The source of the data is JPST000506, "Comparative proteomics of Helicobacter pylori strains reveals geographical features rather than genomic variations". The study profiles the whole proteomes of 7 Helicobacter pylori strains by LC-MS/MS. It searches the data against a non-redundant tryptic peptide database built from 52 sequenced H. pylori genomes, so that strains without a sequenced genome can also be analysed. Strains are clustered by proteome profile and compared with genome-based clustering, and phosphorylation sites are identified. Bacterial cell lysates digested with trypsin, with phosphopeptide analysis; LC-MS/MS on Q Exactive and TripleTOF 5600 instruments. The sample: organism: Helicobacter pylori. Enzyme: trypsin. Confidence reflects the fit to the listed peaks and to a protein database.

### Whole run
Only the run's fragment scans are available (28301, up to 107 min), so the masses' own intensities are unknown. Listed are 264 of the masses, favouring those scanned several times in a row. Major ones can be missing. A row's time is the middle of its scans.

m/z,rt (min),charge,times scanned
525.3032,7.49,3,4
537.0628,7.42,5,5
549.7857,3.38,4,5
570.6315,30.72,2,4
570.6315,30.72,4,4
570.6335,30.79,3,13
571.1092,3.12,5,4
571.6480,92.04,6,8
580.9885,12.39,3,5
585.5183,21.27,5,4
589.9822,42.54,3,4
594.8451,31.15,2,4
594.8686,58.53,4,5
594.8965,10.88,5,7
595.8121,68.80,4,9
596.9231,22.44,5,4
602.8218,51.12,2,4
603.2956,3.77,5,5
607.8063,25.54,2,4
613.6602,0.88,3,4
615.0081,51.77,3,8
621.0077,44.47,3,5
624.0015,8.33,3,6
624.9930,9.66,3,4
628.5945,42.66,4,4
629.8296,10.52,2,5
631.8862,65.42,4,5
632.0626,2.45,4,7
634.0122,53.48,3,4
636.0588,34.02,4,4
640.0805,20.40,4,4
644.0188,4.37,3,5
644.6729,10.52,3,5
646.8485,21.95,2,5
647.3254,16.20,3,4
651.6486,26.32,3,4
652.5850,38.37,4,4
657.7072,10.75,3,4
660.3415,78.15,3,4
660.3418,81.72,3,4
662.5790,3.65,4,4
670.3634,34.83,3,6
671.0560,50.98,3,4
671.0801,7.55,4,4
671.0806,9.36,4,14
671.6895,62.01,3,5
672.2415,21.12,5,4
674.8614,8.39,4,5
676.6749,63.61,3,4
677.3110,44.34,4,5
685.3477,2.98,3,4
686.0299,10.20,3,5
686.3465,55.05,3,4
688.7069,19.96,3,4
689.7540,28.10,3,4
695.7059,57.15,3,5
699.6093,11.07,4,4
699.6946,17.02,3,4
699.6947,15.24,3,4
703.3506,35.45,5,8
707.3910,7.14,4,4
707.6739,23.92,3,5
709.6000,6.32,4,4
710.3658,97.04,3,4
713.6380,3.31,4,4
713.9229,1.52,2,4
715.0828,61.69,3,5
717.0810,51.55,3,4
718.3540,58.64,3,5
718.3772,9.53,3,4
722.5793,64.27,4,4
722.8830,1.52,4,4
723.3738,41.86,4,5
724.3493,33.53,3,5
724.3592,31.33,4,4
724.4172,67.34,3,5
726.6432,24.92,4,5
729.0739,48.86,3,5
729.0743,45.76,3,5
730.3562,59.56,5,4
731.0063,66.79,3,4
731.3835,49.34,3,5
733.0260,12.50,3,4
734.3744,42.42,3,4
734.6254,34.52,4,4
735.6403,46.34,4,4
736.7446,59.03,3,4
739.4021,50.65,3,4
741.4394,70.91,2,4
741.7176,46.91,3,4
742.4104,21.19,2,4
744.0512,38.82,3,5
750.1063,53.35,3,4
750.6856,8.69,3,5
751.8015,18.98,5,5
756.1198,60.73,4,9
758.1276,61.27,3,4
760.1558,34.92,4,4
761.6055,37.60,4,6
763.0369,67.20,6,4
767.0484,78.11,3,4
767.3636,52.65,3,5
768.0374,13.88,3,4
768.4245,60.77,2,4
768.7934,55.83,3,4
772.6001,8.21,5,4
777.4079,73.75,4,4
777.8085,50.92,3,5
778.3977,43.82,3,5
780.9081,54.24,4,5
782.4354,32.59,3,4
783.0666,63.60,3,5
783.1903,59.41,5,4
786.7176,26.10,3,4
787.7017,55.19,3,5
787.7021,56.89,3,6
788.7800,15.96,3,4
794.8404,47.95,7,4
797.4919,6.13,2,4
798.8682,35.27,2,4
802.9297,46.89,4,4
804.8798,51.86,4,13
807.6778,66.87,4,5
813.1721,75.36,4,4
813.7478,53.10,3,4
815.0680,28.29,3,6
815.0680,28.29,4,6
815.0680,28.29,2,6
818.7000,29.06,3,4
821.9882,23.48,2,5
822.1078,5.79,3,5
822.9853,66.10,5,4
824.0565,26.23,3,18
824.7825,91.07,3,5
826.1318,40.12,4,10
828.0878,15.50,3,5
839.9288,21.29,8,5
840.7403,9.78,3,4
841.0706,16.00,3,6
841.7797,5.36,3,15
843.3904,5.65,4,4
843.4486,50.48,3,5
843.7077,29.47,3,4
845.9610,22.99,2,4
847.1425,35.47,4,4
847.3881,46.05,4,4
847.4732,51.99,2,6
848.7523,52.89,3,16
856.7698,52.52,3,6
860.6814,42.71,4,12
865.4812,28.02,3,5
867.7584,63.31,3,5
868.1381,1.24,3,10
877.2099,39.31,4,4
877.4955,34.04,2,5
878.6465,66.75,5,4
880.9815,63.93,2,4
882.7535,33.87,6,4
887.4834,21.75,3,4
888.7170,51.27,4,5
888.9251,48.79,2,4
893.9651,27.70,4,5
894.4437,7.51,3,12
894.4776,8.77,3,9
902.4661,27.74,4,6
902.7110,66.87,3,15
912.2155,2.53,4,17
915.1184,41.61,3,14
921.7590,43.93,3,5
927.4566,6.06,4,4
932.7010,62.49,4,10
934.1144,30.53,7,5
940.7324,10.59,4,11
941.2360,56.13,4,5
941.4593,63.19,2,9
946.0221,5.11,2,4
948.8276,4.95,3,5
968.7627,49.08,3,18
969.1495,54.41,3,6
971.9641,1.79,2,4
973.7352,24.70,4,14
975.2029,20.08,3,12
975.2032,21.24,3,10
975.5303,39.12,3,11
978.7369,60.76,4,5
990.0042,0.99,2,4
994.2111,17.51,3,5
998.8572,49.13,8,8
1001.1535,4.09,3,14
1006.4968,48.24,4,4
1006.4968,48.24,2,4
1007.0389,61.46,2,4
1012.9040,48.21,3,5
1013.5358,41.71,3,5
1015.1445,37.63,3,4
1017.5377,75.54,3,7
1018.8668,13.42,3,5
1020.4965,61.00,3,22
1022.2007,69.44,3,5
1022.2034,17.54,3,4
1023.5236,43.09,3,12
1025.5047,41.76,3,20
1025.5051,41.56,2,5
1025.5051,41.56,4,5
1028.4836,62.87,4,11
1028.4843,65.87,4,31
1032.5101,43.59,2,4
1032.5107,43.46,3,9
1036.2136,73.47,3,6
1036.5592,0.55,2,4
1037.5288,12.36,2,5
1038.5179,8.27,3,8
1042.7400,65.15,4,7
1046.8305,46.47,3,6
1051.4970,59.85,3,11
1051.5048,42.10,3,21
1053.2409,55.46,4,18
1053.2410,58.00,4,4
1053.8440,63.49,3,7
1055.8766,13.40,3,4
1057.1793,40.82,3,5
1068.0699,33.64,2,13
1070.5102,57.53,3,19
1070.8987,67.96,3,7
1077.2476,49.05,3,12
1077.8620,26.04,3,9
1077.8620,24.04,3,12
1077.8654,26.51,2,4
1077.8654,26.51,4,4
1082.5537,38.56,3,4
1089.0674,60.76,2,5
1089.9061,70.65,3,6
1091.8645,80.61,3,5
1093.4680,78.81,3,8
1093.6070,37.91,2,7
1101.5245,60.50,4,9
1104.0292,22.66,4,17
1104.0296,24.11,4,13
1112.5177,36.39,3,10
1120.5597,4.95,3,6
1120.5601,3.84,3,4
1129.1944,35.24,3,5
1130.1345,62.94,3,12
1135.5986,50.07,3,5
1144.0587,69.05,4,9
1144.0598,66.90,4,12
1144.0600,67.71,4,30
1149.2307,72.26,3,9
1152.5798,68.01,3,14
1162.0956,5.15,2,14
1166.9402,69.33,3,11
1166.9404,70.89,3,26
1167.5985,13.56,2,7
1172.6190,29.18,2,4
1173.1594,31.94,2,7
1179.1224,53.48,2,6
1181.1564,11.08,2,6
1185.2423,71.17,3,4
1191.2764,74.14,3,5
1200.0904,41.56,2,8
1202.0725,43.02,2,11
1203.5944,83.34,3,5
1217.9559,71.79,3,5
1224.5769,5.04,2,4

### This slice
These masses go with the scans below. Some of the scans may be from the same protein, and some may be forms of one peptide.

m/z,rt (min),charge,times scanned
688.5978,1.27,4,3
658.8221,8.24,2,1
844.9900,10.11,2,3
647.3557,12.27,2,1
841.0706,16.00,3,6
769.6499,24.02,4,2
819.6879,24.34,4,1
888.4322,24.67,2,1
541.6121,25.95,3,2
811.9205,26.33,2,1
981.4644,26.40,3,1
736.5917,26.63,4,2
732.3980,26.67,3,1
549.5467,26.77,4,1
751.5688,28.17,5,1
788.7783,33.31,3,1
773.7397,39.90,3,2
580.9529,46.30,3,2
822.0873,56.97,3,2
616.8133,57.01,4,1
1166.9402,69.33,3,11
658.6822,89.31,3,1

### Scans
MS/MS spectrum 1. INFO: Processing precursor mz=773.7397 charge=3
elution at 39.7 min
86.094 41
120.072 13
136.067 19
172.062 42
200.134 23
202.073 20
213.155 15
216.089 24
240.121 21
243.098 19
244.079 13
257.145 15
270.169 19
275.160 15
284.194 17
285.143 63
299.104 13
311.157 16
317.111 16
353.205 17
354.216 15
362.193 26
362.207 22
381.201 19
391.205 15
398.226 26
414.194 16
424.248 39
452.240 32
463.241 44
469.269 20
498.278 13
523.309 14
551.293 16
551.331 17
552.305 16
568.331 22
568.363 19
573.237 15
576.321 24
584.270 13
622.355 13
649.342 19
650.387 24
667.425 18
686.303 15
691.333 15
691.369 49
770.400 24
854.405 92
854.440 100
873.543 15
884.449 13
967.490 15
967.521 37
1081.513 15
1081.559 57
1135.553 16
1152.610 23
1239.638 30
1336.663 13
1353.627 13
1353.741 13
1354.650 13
Proposed peptide: GNLLAVVLADNSANLYDITSQK
Assignment confidence: highly likely
Protein: Plasminogen-binding protein PgbB (pgbB, O25534)
Explained peaks:
* 854.440 = y7
* 1081.559 = y9
* 691.369 = y6
* 86.094 = Imm-L/I
* 967.521 = y8
* 1239.638 = y11
* 650.387 = b7-NH3
* 1152.610 = y10
* 362.207 = y3
* 469.269 = b5
* 568.363 = b6
* 667.425 = b7
* 551.331 = b6-NH3
* 1135.553 = y10-NH3
* 317.111 = int. DNS
* 391.205 = int. NLY
* 299.104 = int. DNS-H2O
* 1336.663 = y12-NH3

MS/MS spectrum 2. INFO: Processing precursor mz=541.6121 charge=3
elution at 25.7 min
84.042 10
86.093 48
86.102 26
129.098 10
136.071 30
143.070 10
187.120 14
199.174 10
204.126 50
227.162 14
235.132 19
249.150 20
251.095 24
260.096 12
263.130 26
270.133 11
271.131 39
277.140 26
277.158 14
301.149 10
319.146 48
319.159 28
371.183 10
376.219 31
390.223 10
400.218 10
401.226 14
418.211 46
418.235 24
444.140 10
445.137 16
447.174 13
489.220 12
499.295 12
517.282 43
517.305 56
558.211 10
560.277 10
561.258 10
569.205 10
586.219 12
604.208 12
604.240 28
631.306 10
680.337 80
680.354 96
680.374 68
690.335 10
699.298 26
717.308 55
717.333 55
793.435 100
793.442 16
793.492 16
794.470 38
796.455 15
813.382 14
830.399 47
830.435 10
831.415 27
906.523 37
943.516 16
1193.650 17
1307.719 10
Proposed peptide: AAQMSDLILYVVDGK
Assignment confidence: almost certain
Protein: GTPase Der (der, O25505)
Explained peaks:
* 680.354 = y6
* 517.305 = y5
* 717.333 = b7
* 830.399 = b8
* 906.523 = y8
* 604.240 = b6
* 319.159 = y3
* 418.235 = y4
* 793.442 = y7
* 813.382 = b8-NH3
* 499.295 = y5-H2O
* 489.220 = b5
* 586.219 = b6-H2O
* 301.149 = y3-H2O
* 400.218 = y4-H2O

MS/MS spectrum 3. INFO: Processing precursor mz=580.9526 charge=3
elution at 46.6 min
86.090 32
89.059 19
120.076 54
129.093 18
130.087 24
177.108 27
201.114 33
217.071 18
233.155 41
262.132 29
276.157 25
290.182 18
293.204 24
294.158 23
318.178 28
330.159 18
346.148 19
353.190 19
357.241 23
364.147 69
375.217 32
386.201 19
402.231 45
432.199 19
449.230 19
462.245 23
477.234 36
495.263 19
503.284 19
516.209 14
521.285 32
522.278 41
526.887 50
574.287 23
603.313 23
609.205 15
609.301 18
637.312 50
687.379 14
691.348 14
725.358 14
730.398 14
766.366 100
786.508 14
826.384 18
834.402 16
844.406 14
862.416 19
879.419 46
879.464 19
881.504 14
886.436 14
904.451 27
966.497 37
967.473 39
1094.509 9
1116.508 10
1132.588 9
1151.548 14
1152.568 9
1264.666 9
Proposed peptide: TDFILGQSLEDFLDK
Assignment confidence: almost certain
Protein: tRNA U34 carboxymethyltransferase (cmoB, O25173)
Explained peaks:
* 766.366 = y6
* 364.147 = b3
* 637.312 = y5
* 522.278 = y4
* 966.497 = y8
* 477.234 = b4
* 375.217 = y3
* 262.132 = y2
* 130.087 = y1-NH3
* 386.201 = int. LGQS
* 862.416 = b8
* 844.406 = b8-H2O
* 1151.548 = y10
* 1094.509 = y9
* 1264.666 = y11

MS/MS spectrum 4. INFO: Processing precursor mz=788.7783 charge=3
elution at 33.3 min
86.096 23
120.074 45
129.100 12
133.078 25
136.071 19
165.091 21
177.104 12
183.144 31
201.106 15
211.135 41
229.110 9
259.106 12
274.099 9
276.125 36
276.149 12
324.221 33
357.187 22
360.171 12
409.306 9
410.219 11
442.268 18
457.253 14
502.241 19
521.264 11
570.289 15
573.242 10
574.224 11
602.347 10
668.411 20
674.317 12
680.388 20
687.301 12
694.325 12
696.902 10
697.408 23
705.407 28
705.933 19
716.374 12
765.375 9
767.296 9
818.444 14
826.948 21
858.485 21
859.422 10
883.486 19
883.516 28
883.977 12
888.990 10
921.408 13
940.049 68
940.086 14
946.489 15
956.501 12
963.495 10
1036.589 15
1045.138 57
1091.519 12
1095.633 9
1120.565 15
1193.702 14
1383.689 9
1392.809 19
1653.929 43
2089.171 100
Proposed peptide: LLEELDTIPQTPQIKLQKQK isolated at M+1
Assignment confidence: less likely
Other contenders: LLEELDTLPQTPQIKLQKQK isolated at M+1 [less likely]; GVLEQVMRIQITLHGSLALTGK [less likely]
Protein: Replication initiation protein (DD776_08300, A0A496J8F4), if the peptide is right
Explained peaks (first sequence):
* 2089.171 = b18
* 940.049 = y16++
* 883.516 = y15++
* 86.096 = Imm-L/I
* 1036.589 = b18-NH3++

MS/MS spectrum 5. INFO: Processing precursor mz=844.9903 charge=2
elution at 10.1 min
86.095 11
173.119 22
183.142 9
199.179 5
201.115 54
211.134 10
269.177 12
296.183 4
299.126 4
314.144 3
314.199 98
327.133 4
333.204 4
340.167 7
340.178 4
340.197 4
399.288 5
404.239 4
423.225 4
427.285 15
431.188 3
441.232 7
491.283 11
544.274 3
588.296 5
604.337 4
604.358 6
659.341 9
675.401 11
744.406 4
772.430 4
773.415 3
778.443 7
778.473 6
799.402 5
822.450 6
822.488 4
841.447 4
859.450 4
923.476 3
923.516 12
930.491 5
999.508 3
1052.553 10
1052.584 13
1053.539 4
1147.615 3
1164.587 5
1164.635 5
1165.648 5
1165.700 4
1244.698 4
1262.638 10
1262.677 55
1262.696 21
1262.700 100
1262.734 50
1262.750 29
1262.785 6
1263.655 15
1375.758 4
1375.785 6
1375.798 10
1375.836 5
Proposed peptide: SIIIPLETFALSASVK
Assignment confidence: almost certain
Protein: a variant or close relative of Plasminogen-binding protein PgbB (pgbB, O25534)
Explained peaks:
* 1262.700 = y12
* 427.285 = b4
* 923.516 = y9
* 491.283 = y5
* 675.401 = y7
* 86.095 = Imm-L/I
* 1052.553 = y10
* 659.341 = int. PLETFA
* 441.232 = int. PLET
* 604.358 = y6
* 1375.785 = y13
* 1165.648 = y11
* 1244.698 = y12-H2O
* 1147.615 = y11-H2O

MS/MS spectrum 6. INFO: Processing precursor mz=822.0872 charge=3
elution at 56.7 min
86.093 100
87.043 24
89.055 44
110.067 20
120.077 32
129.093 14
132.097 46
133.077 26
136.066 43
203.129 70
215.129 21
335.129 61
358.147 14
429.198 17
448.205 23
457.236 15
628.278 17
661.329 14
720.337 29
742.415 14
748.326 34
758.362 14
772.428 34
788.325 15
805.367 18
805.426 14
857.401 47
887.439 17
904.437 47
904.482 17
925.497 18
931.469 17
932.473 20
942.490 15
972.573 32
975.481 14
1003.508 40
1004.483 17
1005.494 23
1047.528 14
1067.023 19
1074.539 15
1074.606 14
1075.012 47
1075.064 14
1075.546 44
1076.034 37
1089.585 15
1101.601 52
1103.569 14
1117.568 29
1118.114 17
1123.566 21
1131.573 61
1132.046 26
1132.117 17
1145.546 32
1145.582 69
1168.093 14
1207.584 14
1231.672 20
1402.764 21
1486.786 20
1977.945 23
Proposed peptide: NGYLYHGVVAAFAESLRENGIAL
Assignment confidence: almost certain
Protein: Large ribosomal subunit protein uL18 (rplR, P56043)
Explained peaks:
* 1145.582 = b11
* 335.129 = b3
* 1131.573 = b21++
* 1101.601 = y10
* 904.437 = b8
* 1075.012 = b20++
* 1003.508 = b9
* 748.326 = b6
* 772.428 = y7
* 1977.945 = b18
* 805.367 = b7
* 1074.539 = b10
* 788.325 = b7-NH3

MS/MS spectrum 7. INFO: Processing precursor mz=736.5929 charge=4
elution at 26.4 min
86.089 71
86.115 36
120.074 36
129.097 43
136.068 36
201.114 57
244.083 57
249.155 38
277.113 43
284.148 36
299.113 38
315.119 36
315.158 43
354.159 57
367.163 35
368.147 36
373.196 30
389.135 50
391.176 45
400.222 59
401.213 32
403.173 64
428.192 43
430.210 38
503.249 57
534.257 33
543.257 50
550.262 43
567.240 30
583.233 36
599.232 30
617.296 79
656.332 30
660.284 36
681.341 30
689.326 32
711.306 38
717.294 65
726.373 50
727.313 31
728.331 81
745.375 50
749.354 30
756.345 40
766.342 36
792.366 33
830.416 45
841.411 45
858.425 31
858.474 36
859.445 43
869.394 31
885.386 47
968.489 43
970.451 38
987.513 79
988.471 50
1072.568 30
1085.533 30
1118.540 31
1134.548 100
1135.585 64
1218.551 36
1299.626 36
Proposed peptide: AGDAIC[Carbamidomethyl]EVSSIDLSNLYFELQNNQNK isolated at M+1
Assignment confidence: less likely
Other contenders: AGDAIC[Carbamidomethyl]EVSSIDLSN[Deamidated]LYFELQNNQNK [less likely]
Protein: Cobalt-zinc-cadmium resistance protein (NCTC13094_00981, A0A377RRZ7), if the peptide is right
Explained peaks (first sequence):
* 1134.548 = y9
* 728.331 = y6-NH3
* 617.296 = y5
* 717.294 = b7
* 503.249 = y4
* 885.386 = b9-H2O
* 841.411 = y7-NH3
* 968.489 = y16-NH3++
* 970.451 = y8-NH3
* 1218.551 = b12

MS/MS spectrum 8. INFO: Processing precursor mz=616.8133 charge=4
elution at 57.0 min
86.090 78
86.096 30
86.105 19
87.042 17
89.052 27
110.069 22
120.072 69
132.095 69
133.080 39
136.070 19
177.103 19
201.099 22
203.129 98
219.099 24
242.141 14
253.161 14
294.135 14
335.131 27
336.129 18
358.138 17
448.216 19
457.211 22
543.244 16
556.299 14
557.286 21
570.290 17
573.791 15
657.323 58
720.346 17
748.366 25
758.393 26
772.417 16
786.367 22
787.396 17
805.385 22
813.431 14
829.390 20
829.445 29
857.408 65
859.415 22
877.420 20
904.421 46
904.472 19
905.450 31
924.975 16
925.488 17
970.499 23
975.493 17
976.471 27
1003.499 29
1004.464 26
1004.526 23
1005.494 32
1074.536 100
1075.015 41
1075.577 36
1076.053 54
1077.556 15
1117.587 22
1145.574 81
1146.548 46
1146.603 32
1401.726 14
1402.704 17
Same neutral mass as scan 6, in a different charge state and at about the same time. Shared peaks include that scan's b3, b8, b9, b10, b11, b20++ and y7.
Proposed peptide: NGYLYHGVVAAFAESLRENGIAL
Assignment confidence: highly likely
Protein: Large ribosomal subunit protein uL18 (rplR, P56043)
Explained peaks:
* 1074.536 = b10
* 1145.574 = b11
* 904.421 = b8
* 1075.015 = b20++
* 86.096 = Imm-L/I
* 1003.499 = b9
* 335.131 = b3
* 457.211 = int. RENG
* 110.069 = Imm-H
* 448.216 = b4
* 975.493 = a9
* 772.417 = y7
* 924.975 = b17++

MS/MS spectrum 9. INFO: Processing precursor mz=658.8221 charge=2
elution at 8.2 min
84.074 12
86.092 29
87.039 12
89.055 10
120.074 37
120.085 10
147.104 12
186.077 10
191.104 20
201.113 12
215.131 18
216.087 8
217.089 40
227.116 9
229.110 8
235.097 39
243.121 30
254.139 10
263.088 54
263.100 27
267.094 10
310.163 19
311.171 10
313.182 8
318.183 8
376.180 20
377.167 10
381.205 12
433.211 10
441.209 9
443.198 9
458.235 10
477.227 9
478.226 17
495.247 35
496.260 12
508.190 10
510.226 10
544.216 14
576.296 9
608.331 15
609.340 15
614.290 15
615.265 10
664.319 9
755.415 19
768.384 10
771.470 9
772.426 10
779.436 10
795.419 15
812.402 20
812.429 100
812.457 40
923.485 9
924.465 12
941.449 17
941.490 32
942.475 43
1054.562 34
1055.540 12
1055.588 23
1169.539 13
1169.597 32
Proposed peptide: FDLEGFLNAYK
Assignment confidence: almost certain
Protein: Ribosomal silencing factor RsfS (ybeB, A0A377IQW4)
Explained peaks:
* 812.429 = y7
* 495.247 = y4
* 1054.562 = y9
* 941.490 = y8
* 1169.597 = y10
* 263.100 = b2
* 376.180 = b3
* 755.415 = y6
* 478.226 = y4-NH3
* 795.419 = y7-NH3
* 608.331 = y5
* 576.296 = y10-H2O++
* 318.183 = int. GFL

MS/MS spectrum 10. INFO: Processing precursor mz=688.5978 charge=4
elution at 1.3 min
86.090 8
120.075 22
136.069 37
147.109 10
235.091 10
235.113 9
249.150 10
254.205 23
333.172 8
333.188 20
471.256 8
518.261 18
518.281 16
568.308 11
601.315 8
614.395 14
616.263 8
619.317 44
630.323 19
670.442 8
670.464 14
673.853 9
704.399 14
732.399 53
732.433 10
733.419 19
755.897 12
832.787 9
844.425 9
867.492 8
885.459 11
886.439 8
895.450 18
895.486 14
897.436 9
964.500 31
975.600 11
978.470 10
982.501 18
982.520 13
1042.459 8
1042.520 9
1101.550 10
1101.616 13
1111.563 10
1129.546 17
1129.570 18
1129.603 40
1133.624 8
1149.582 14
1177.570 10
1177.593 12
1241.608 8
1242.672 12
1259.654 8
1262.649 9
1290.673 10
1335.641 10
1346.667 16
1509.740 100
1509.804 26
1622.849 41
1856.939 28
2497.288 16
Proposed peptide: VRFDTLYSFIYSPRPFTEAGAWK
Assignment confidence: highly likely
Protein: tRNA-2-methylthio-N(6)-dimethylallyladenosine synthase (miaB, P56131)
Explained peaks:
* 1509.740 = y13
* 732.399 = b6
* 619.317 = b5
* 1622.849 = y14
* 964.500 = b8-H2O
* 1856.939 = y16
* 333.188 = y2
* 630.323 = y11++
* 982.501 = b8
* 1129.570 = b9
* 895.450 = b7
* 1346.667 = y12
* 518.281 = b4
* 1242.672 = b10
* 885.459 = y15++
* 1101.550 = b18-H2O++
* 1111.563 = b9-H2O
* 673.853 = y12++
* 601.315 = b5-H2O
* 1259.654 = y11

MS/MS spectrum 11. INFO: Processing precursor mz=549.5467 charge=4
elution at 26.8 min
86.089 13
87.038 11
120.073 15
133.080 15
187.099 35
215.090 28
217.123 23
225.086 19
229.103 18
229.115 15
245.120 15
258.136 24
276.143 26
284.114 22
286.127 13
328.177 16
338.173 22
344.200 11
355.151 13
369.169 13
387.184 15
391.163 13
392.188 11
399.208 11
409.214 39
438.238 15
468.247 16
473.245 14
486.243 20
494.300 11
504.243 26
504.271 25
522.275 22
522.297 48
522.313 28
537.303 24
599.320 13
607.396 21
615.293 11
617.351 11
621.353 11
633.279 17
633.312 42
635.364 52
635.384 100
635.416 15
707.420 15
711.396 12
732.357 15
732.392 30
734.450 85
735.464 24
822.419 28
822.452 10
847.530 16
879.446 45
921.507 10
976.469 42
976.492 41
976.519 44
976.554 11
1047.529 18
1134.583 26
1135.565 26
Proposed peptide: SHIALLVLDVSAPFVELDEK
Assignment confidence: almost certain
Protein: GTPase Der (der, O25505)
Explained peaks:
* 635.384 = b6
* 734.450 = b7
* 522.297 = b5
* 879.446 = y7
* 633.312 = y5
* 976.492 = y8
* 409.214 = b4
* 732.392 = y6
* 522.313 = b10-H2O++
* 1134.583 = y10
* 504.271 = y4
* 1047.529 = y9
* 847.530 = b8
* 615.293 = y5-H2O

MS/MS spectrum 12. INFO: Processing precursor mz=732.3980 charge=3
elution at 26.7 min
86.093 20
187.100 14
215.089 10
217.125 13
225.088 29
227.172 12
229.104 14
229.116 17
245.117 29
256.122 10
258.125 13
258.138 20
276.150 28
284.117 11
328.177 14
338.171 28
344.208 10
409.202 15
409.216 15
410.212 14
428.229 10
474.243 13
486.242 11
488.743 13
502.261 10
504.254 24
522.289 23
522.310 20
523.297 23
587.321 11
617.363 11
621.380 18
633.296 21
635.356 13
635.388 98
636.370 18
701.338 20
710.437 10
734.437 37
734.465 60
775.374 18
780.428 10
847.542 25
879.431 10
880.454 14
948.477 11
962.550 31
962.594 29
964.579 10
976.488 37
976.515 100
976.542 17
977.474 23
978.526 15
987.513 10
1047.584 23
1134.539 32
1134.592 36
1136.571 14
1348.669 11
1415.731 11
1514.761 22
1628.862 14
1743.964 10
Same neutral mass as scan 11, in a different charge state and at about the same time. The peaks in common include scan 11's b4, b6, b7, b8, y7 and y8.
Proposed peptide: SHIALLVLDVSAPFVELDEK
Assignment confidence: highly likely
Protein: GTPase Der (der, O25505)
Explained peaks:
* 635.388 = b6
* 734.465 = b7
* 976.488 = y8
* 1134.539 = y10
* 962.550 = b9
* 276.150 = y2
* 847.542 = b8
* 504.254 = y4
* 633.296 = y5
* 258.138 = y2-H2O
* 522.310 = b5
* 86.093 = Imm-L/I
* 409.216 = b4
* 488.743 = y8++
* 1348.669 = y12
* 617.363 = b6-H2O
* 879.431 = y7

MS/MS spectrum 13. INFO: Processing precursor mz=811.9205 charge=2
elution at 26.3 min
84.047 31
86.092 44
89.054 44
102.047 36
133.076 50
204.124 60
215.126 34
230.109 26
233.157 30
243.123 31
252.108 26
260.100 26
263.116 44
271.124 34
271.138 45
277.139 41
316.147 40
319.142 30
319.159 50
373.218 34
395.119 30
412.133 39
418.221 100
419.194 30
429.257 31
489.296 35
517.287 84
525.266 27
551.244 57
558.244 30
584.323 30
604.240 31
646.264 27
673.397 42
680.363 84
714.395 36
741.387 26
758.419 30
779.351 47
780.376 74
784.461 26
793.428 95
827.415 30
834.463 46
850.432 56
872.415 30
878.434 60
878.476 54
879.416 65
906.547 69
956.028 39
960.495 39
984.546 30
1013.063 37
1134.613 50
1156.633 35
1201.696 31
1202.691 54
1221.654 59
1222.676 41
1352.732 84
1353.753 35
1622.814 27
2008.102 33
Same neutral mass as scan 2, in a different charge state. Recurring here: that scan's b6, y3 and y6.
Proposed peptide: AAQMSDLILYVVDGK
Assignment confidence: highly likely
Protein: GTPase Der (der, O25505)
Explained peaks:
* 680.363 = y6
* 1352.732 = y12
* 906.547 = y8
* 1221.654 = y11
* 319.159 = y3
* 271.138 = b3
* 604.240 = b6

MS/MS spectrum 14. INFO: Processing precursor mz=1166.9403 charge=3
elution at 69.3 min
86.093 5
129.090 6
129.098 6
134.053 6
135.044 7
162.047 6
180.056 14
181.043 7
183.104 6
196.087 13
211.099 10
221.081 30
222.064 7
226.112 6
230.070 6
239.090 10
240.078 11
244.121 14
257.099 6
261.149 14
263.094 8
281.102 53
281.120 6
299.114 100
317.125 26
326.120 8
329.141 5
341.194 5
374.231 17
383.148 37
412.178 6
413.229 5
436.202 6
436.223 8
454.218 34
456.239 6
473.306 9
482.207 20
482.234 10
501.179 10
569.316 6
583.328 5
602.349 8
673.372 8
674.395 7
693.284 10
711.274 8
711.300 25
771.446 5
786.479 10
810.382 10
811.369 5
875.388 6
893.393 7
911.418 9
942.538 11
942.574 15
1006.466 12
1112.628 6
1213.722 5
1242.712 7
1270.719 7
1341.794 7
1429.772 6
Proposed peptide: not identified

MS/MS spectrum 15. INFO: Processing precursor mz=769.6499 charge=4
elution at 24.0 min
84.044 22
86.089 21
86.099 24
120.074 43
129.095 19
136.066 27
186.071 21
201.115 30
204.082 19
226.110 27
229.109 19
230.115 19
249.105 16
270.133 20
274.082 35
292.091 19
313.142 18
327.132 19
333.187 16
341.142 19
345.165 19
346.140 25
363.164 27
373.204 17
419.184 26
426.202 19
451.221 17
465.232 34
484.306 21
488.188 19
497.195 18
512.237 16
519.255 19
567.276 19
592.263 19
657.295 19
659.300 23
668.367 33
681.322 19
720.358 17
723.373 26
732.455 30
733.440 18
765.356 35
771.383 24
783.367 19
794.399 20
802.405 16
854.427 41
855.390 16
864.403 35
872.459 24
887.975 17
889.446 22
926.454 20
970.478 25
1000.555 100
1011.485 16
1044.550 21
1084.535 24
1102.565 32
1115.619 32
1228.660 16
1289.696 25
Proposed peptide: QPHPQSLTVGGVTSVMDILDPTRLAEWK
Assignment confidence: highly likely
Protein: Nickel-dependent hydrogenase large subunit (F7218_07490, A0A7K1P1Y1)
Explained peaks:
* 1000.555 = y8
* 668.367 = int. PTRLAE
* 1102.565 = b11
* 346.140 = int. VMD
* 86.099 = Imm-L/I
* 1084.535 = b11-H2O
* 771.383 = b7-NH3
* 84.044 = Imm-E-H2O
* 889.446 = b8
* 1044.550 = y19++
* 794.399 = y13++
* 345.165 = b3-H2O
* 657.295 = b6-H2O
* 333.187 = y2
* 1228.660 = y10

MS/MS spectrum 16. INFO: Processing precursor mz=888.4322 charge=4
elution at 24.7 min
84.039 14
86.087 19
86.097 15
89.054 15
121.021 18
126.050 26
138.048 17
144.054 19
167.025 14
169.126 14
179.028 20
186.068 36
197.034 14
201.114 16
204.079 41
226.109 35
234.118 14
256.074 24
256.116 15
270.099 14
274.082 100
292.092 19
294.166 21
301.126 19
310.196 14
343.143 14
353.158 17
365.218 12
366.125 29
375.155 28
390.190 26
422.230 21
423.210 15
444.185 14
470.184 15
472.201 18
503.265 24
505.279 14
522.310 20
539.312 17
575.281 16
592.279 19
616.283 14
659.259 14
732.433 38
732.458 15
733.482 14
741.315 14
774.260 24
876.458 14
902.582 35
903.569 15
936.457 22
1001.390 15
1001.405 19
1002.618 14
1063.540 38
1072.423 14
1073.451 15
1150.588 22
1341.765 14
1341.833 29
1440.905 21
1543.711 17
Proposed peptide: YHGN[Deamidated]GEDLNALISSDNLVPYNISGQDLFLGADK
Assignment confidence: about even
Protein: Flagellar hook-associated protein FlgL (flgL, A0A7K1NYG8), if the peptide is right
Explained peaks:
* 1063.540 = y10
* 390.190 = y4
* 774.260 = b7
* 1150.588 = y11
* 301.126 = b2
* 86.097 = Imm-L/I
* 1001.390 = b9
* 444.185 = b8++
* 1072.423 = b10

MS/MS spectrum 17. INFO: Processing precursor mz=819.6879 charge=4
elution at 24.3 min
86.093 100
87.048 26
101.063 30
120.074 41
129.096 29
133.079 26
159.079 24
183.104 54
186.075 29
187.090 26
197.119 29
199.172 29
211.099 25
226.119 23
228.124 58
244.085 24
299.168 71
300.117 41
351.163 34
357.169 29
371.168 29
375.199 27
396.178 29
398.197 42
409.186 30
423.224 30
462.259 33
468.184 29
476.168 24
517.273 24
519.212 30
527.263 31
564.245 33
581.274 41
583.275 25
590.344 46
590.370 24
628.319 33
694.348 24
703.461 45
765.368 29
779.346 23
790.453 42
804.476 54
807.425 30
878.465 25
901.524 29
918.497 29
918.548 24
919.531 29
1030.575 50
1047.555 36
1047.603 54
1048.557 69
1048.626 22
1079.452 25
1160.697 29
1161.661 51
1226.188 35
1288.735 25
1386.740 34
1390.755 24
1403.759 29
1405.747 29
Proposed peptide: LNANNALIIDKPSVN[Deamidated]FFDQLENTITSVRK
Assignment confidence: about even
Other contenders: LNANNALIIDKPSVNFFDQLENTITSVRK isolated at M+1 [about even]
A deamidated peptide is hard to tell from a heavier isotope of the unmodified one.
Protein: Flagellar hook-associated protein FlgL (flgL, A0A7K1NYG8)
Explained peaks (first sequence):
* 1048.557 = y18++
* 1047.603 = y9
* 1030.575 = y9-NH3
* 703.461 = y6
* 581.274 = b6-NH3
* 1386.740 = y12-NH3
* 527.263 = b5
* 901.524 = y8-NH3
* 1403.759 = y12
* 1288.735 = y11
* 590.370 = y5
* 918.548 = y8

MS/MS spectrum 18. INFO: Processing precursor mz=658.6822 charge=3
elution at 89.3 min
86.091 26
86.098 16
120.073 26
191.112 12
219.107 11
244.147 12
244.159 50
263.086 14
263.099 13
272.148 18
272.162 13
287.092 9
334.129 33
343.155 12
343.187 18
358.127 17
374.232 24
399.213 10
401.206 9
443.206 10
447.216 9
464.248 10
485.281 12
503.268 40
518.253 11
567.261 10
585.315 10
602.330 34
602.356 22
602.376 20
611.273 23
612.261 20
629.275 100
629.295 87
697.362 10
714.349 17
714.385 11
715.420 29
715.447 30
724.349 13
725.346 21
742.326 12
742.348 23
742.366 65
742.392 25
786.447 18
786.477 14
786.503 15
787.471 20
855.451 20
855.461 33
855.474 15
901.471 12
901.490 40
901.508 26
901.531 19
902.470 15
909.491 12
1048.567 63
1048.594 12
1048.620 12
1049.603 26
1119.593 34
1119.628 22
Proposed peptide: [Carbamidomethyl]-TIADNGLLAFDALVENLK
Assignment confidence: more likely than not
Protein: Nickel-dependent hydrogenase large subunit (F7218_07490, A0A7K1P1Y1), if the peptide is right
Explained peaks:
* 629.295 = b6
* 742.366 = b7
* 1048.567 = y9
* 1119.593 = y10
* 855.461 = b8
* 715.447 = y6
* 901.508 = y8
* 611.273 = b6-H2O
* 602.356 = y5
* 725.346 = b7-NH3
* 612.261 = b6-NH3
* 86.098 = Imm-L/I
* 786.477 = y7
* 272.162 = b2
* 909.491 = b9-NH3
* 485.281 = y4-H2O
* 714.385 = a7

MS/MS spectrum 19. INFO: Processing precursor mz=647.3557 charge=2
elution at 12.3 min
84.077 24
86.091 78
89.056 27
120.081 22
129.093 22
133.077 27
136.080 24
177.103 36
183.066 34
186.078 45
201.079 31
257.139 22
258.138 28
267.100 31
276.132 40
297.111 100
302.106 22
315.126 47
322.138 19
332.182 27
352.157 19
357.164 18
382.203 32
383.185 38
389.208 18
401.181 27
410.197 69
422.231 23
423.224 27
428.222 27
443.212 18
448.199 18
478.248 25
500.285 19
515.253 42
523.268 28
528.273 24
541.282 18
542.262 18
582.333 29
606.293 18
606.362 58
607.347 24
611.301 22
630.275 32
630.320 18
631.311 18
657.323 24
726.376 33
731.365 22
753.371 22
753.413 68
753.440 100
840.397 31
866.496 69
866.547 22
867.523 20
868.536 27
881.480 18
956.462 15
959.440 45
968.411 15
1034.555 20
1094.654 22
Proposed peptide: EANLLFAIFQK
Assignment confidence: highly likely
Protein: Replication initiation protein (DD776_08300, A0A496J8F4)
Explained peaks:
* 753.440 = y6
* 410.197 = b4-H2O
* 606.362 = y5
* 315.126 = b3
* 428.222 = b4
* 120.081 = Imm-F

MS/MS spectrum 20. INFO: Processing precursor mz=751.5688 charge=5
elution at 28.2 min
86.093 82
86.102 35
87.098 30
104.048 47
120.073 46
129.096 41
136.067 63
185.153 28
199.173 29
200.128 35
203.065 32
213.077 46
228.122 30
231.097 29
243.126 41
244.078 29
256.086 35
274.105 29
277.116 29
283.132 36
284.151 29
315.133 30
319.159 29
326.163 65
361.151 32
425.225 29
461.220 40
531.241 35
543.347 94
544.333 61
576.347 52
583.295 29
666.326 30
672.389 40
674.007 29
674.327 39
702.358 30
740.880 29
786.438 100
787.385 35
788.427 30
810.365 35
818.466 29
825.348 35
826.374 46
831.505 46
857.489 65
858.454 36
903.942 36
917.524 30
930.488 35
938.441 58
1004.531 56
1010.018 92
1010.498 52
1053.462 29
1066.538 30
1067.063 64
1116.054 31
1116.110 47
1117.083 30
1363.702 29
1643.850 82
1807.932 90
Proposed peptide: SKFEVVAHFINHAYYPDLVMAGEMFANEPSVIK
Assignment confidence: highly likely
Protein: Nickel-dependent hydrogenase large subunit (F7218_07490, A0A7K1P1Y1)
Explained peaks:
* 786.438 = y7
* 543.347 = y5
* 86.093 = Imm-L/I
* 1643.850 = b14
* 857.489 = y8
* 1004.531 = y9
* 672.389 = y6
* 903.942 = b15++
* 1116.054 = b19++
* 1066.538 = b18++
* 740.880 = b13++

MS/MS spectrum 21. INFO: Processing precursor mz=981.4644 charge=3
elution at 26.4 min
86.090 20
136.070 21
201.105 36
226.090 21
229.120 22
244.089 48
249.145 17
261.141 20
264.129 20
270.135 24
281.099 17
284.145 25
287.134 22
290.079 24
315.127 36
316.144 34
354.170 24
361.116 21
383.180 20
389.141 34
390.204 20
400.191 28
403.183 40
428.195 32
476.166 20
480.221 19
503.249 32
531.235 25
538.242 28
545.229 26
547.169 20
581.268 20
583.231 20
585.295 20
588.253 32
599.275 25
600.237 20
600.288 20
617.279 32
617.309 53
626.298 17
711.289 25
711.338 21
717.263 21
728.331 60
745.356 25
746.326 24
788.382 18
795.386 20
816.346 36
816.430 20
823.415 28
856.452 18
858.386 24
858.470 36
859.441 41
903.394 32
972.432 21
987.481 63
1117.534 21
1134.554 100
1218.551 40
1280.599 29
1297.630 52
Proposed peptide: AGDAIC[Carbamidomethyl]EVSSIDLSNLYFELQNNQNK
Assignment confidence: highly likely
Protein: Cobalt-zinc-cadmium resistance protein (NCTC13094_00981, A0A377RRZ7)
Explained peaks:
* 1134.554 = y9
* 987.481 = y8
* 728.331 = y6-NH3
* 617.309 = y5
* 1297.630 = y10
* 244.089 = b3
* 1218.551 = b12
* 403.183 = int. EVSS
* 315.127 = b4
* 816.346 = b8
* 903.394 = b9
* 503.249 = y4
* 588.253 = b6
* 1280.599 = y10-NH3
* 745.356 = y6
* 287.134 = a4
* 1117.534 = y9-NH3
* 390.204 = int. FEL

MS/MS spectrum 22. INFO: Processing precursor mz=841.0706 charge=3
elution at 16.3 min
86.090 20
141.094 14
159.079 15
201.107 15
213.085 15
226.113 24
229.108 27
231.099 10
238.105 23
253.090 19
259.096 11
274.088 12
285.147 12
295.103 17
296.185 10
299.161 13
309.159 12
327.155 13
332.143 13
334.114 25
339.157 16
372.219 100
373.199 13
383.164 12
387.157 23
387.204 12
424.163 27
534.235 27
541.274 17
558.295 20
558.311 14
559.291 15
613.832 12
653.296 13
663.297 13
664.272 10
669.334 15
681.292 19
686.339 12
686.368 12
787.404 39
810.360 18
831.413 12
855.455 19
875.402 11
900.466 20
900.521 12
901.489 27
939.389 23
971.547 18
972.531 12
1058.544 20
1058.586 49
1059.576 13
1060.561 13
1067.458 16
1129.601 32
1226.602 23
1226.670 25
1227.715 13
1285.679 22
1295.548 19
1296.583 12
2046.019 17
Proposed peptide: SLWM[Oxidation]FEEQIDPASALTQWPQK
Assignment confidence: almost certain
Protein: 4Fe-4S binding protein (HG562_05380, A0AAE7TRJ9)
Explained peaks:
* 372.219 = y3
* 787.404 = y6
* 1129.601 = y10
* 534.235 = b4
* 1226.670 = y11
* 939.389 = b7
* 1058.544 = y9
* 1295.548 = b10
* 810.360 = b6
* 971.547 = y8
* 541.274 = y4-NH3
* 1067.458 = b8
* 669.334 = y5-NH3
* 558.311 = y4
* 663.297 = b5-H2O
* 387.204 = b3
* 613.832 = y11++
* 686.368 = y5
* 875.402 = b7-CH4SO

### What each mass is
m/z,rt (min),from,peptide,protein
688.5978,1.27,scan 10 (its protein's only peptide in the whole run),VRFDTLYSFIYSPRPFTEAGAWK,miaB (rests on one peptide)
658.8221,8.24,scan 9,FDLEGFLNAYK,ybeB
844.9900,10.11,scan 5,SIIIPLETFALSASVK,a variant or close relative of pgbB
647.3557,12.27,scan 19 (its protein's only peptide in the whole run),EANLLFAIFQK,Replication initiation protein (A0A496J8F4) (rests on one peptide)
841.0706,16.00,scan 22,SLWM[Oxidation]FEEQIDPASALTQWPQK,4Fe-4S binding protein (A0AAE7TRJ9)
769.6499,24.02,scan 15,QPHPQSLTVGGVTSVMDILDPTRLAEWK,Nickel-dependent hydrogenase large subunit (A0A7K1P1Y1)
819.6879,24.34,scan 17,LNANNALIIDKPSVN[Deamidated]FFDQLENTITSVRK (uncertain),flgL
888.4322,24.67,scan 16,YHGN[Deamidated]GEDLNALISSDNLVPYNISGQDLFLGADK (uncertain),"flgL, if the peptide is right"
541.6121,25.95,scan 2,AAQMSDLILYVVDGK,der
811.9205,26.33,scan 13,AAQMSDLILYVVDGK,der
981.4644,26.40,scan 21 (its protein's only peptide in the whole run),AGDAIC[Carbamidomethyl]EVSSIDLSNLYFELQNNQNK,Cobalt-zinc-cadmium resistance protein (A0A377RRZ7) (rests on one peptide)
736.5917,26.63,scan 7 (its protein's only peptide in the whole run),AGDAIC[Carbamidomethyl]EVSSIDLSNLYFELQNNQNK isolated at M+1 (only a guess),"Cobalt-zinc-cadmium resistance protein (A0A377RRZ7), if the peptide is right (rests on one peptide)"
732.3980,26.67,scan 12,SHIALLVLDVSAPFVELDEK,der
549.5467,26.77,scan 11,SHIALLVLDVSAPFVELDEK,der
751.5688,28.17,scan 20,SKFEVVAHFINHAYYPDLVMAGEMFANEPSVIK,Nickel-dependent hydrogenase large subunit (A0A7K1P1Y1)
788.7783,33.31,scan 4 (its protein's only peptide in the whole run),LLEELDTIPQTPQIKLQKQK isolated at M+1 (only a guess),"Replication initiation protein (A0A496J8F4), if the peptide is right (rests on one peptide)"
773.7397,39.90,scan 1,GNLLAVVLADNSANLYDITSQK,pgbB
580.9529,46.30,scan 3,TDFILGQSLEDFLDK,cmoB
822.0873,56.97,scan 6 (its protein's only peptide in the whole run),NGYLYHGVVAAFAESLRENGIAL,rplR (rests on one peptide)
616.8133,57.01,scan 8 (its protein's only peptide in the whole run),NGYLYHGVVAAFAESLRENGIAL,rplR (rests on one peptide)
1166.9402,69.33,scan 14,unassigned,-
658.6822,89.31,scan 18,[Carbamidomethyl]-TIADNGLLAFDALVENLK (uncertain),"Nickel-dependent hydrogenase large subunit (A0A7K1P1Y1), if the peptide is right"

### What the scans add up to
- Scans 1 and 5: 2 peptides of Plasminogen-binding protein PgbB (pgbB, O25534) or of its close relatives.
- Scans 2, 11, 12 and 13: 2 peptides of GTPase Der (der, O25505). These scans cover residues 83-97 and 278-297 of its 458 residues.
- Scans 15 and 20: 2 peptides of Nickel-dependent hydrogenase large subunit (F7218_07490, A0A7K1P1Y1). These scans cover residues 214-274 of its 578 residues. Scan 18 may belong here too.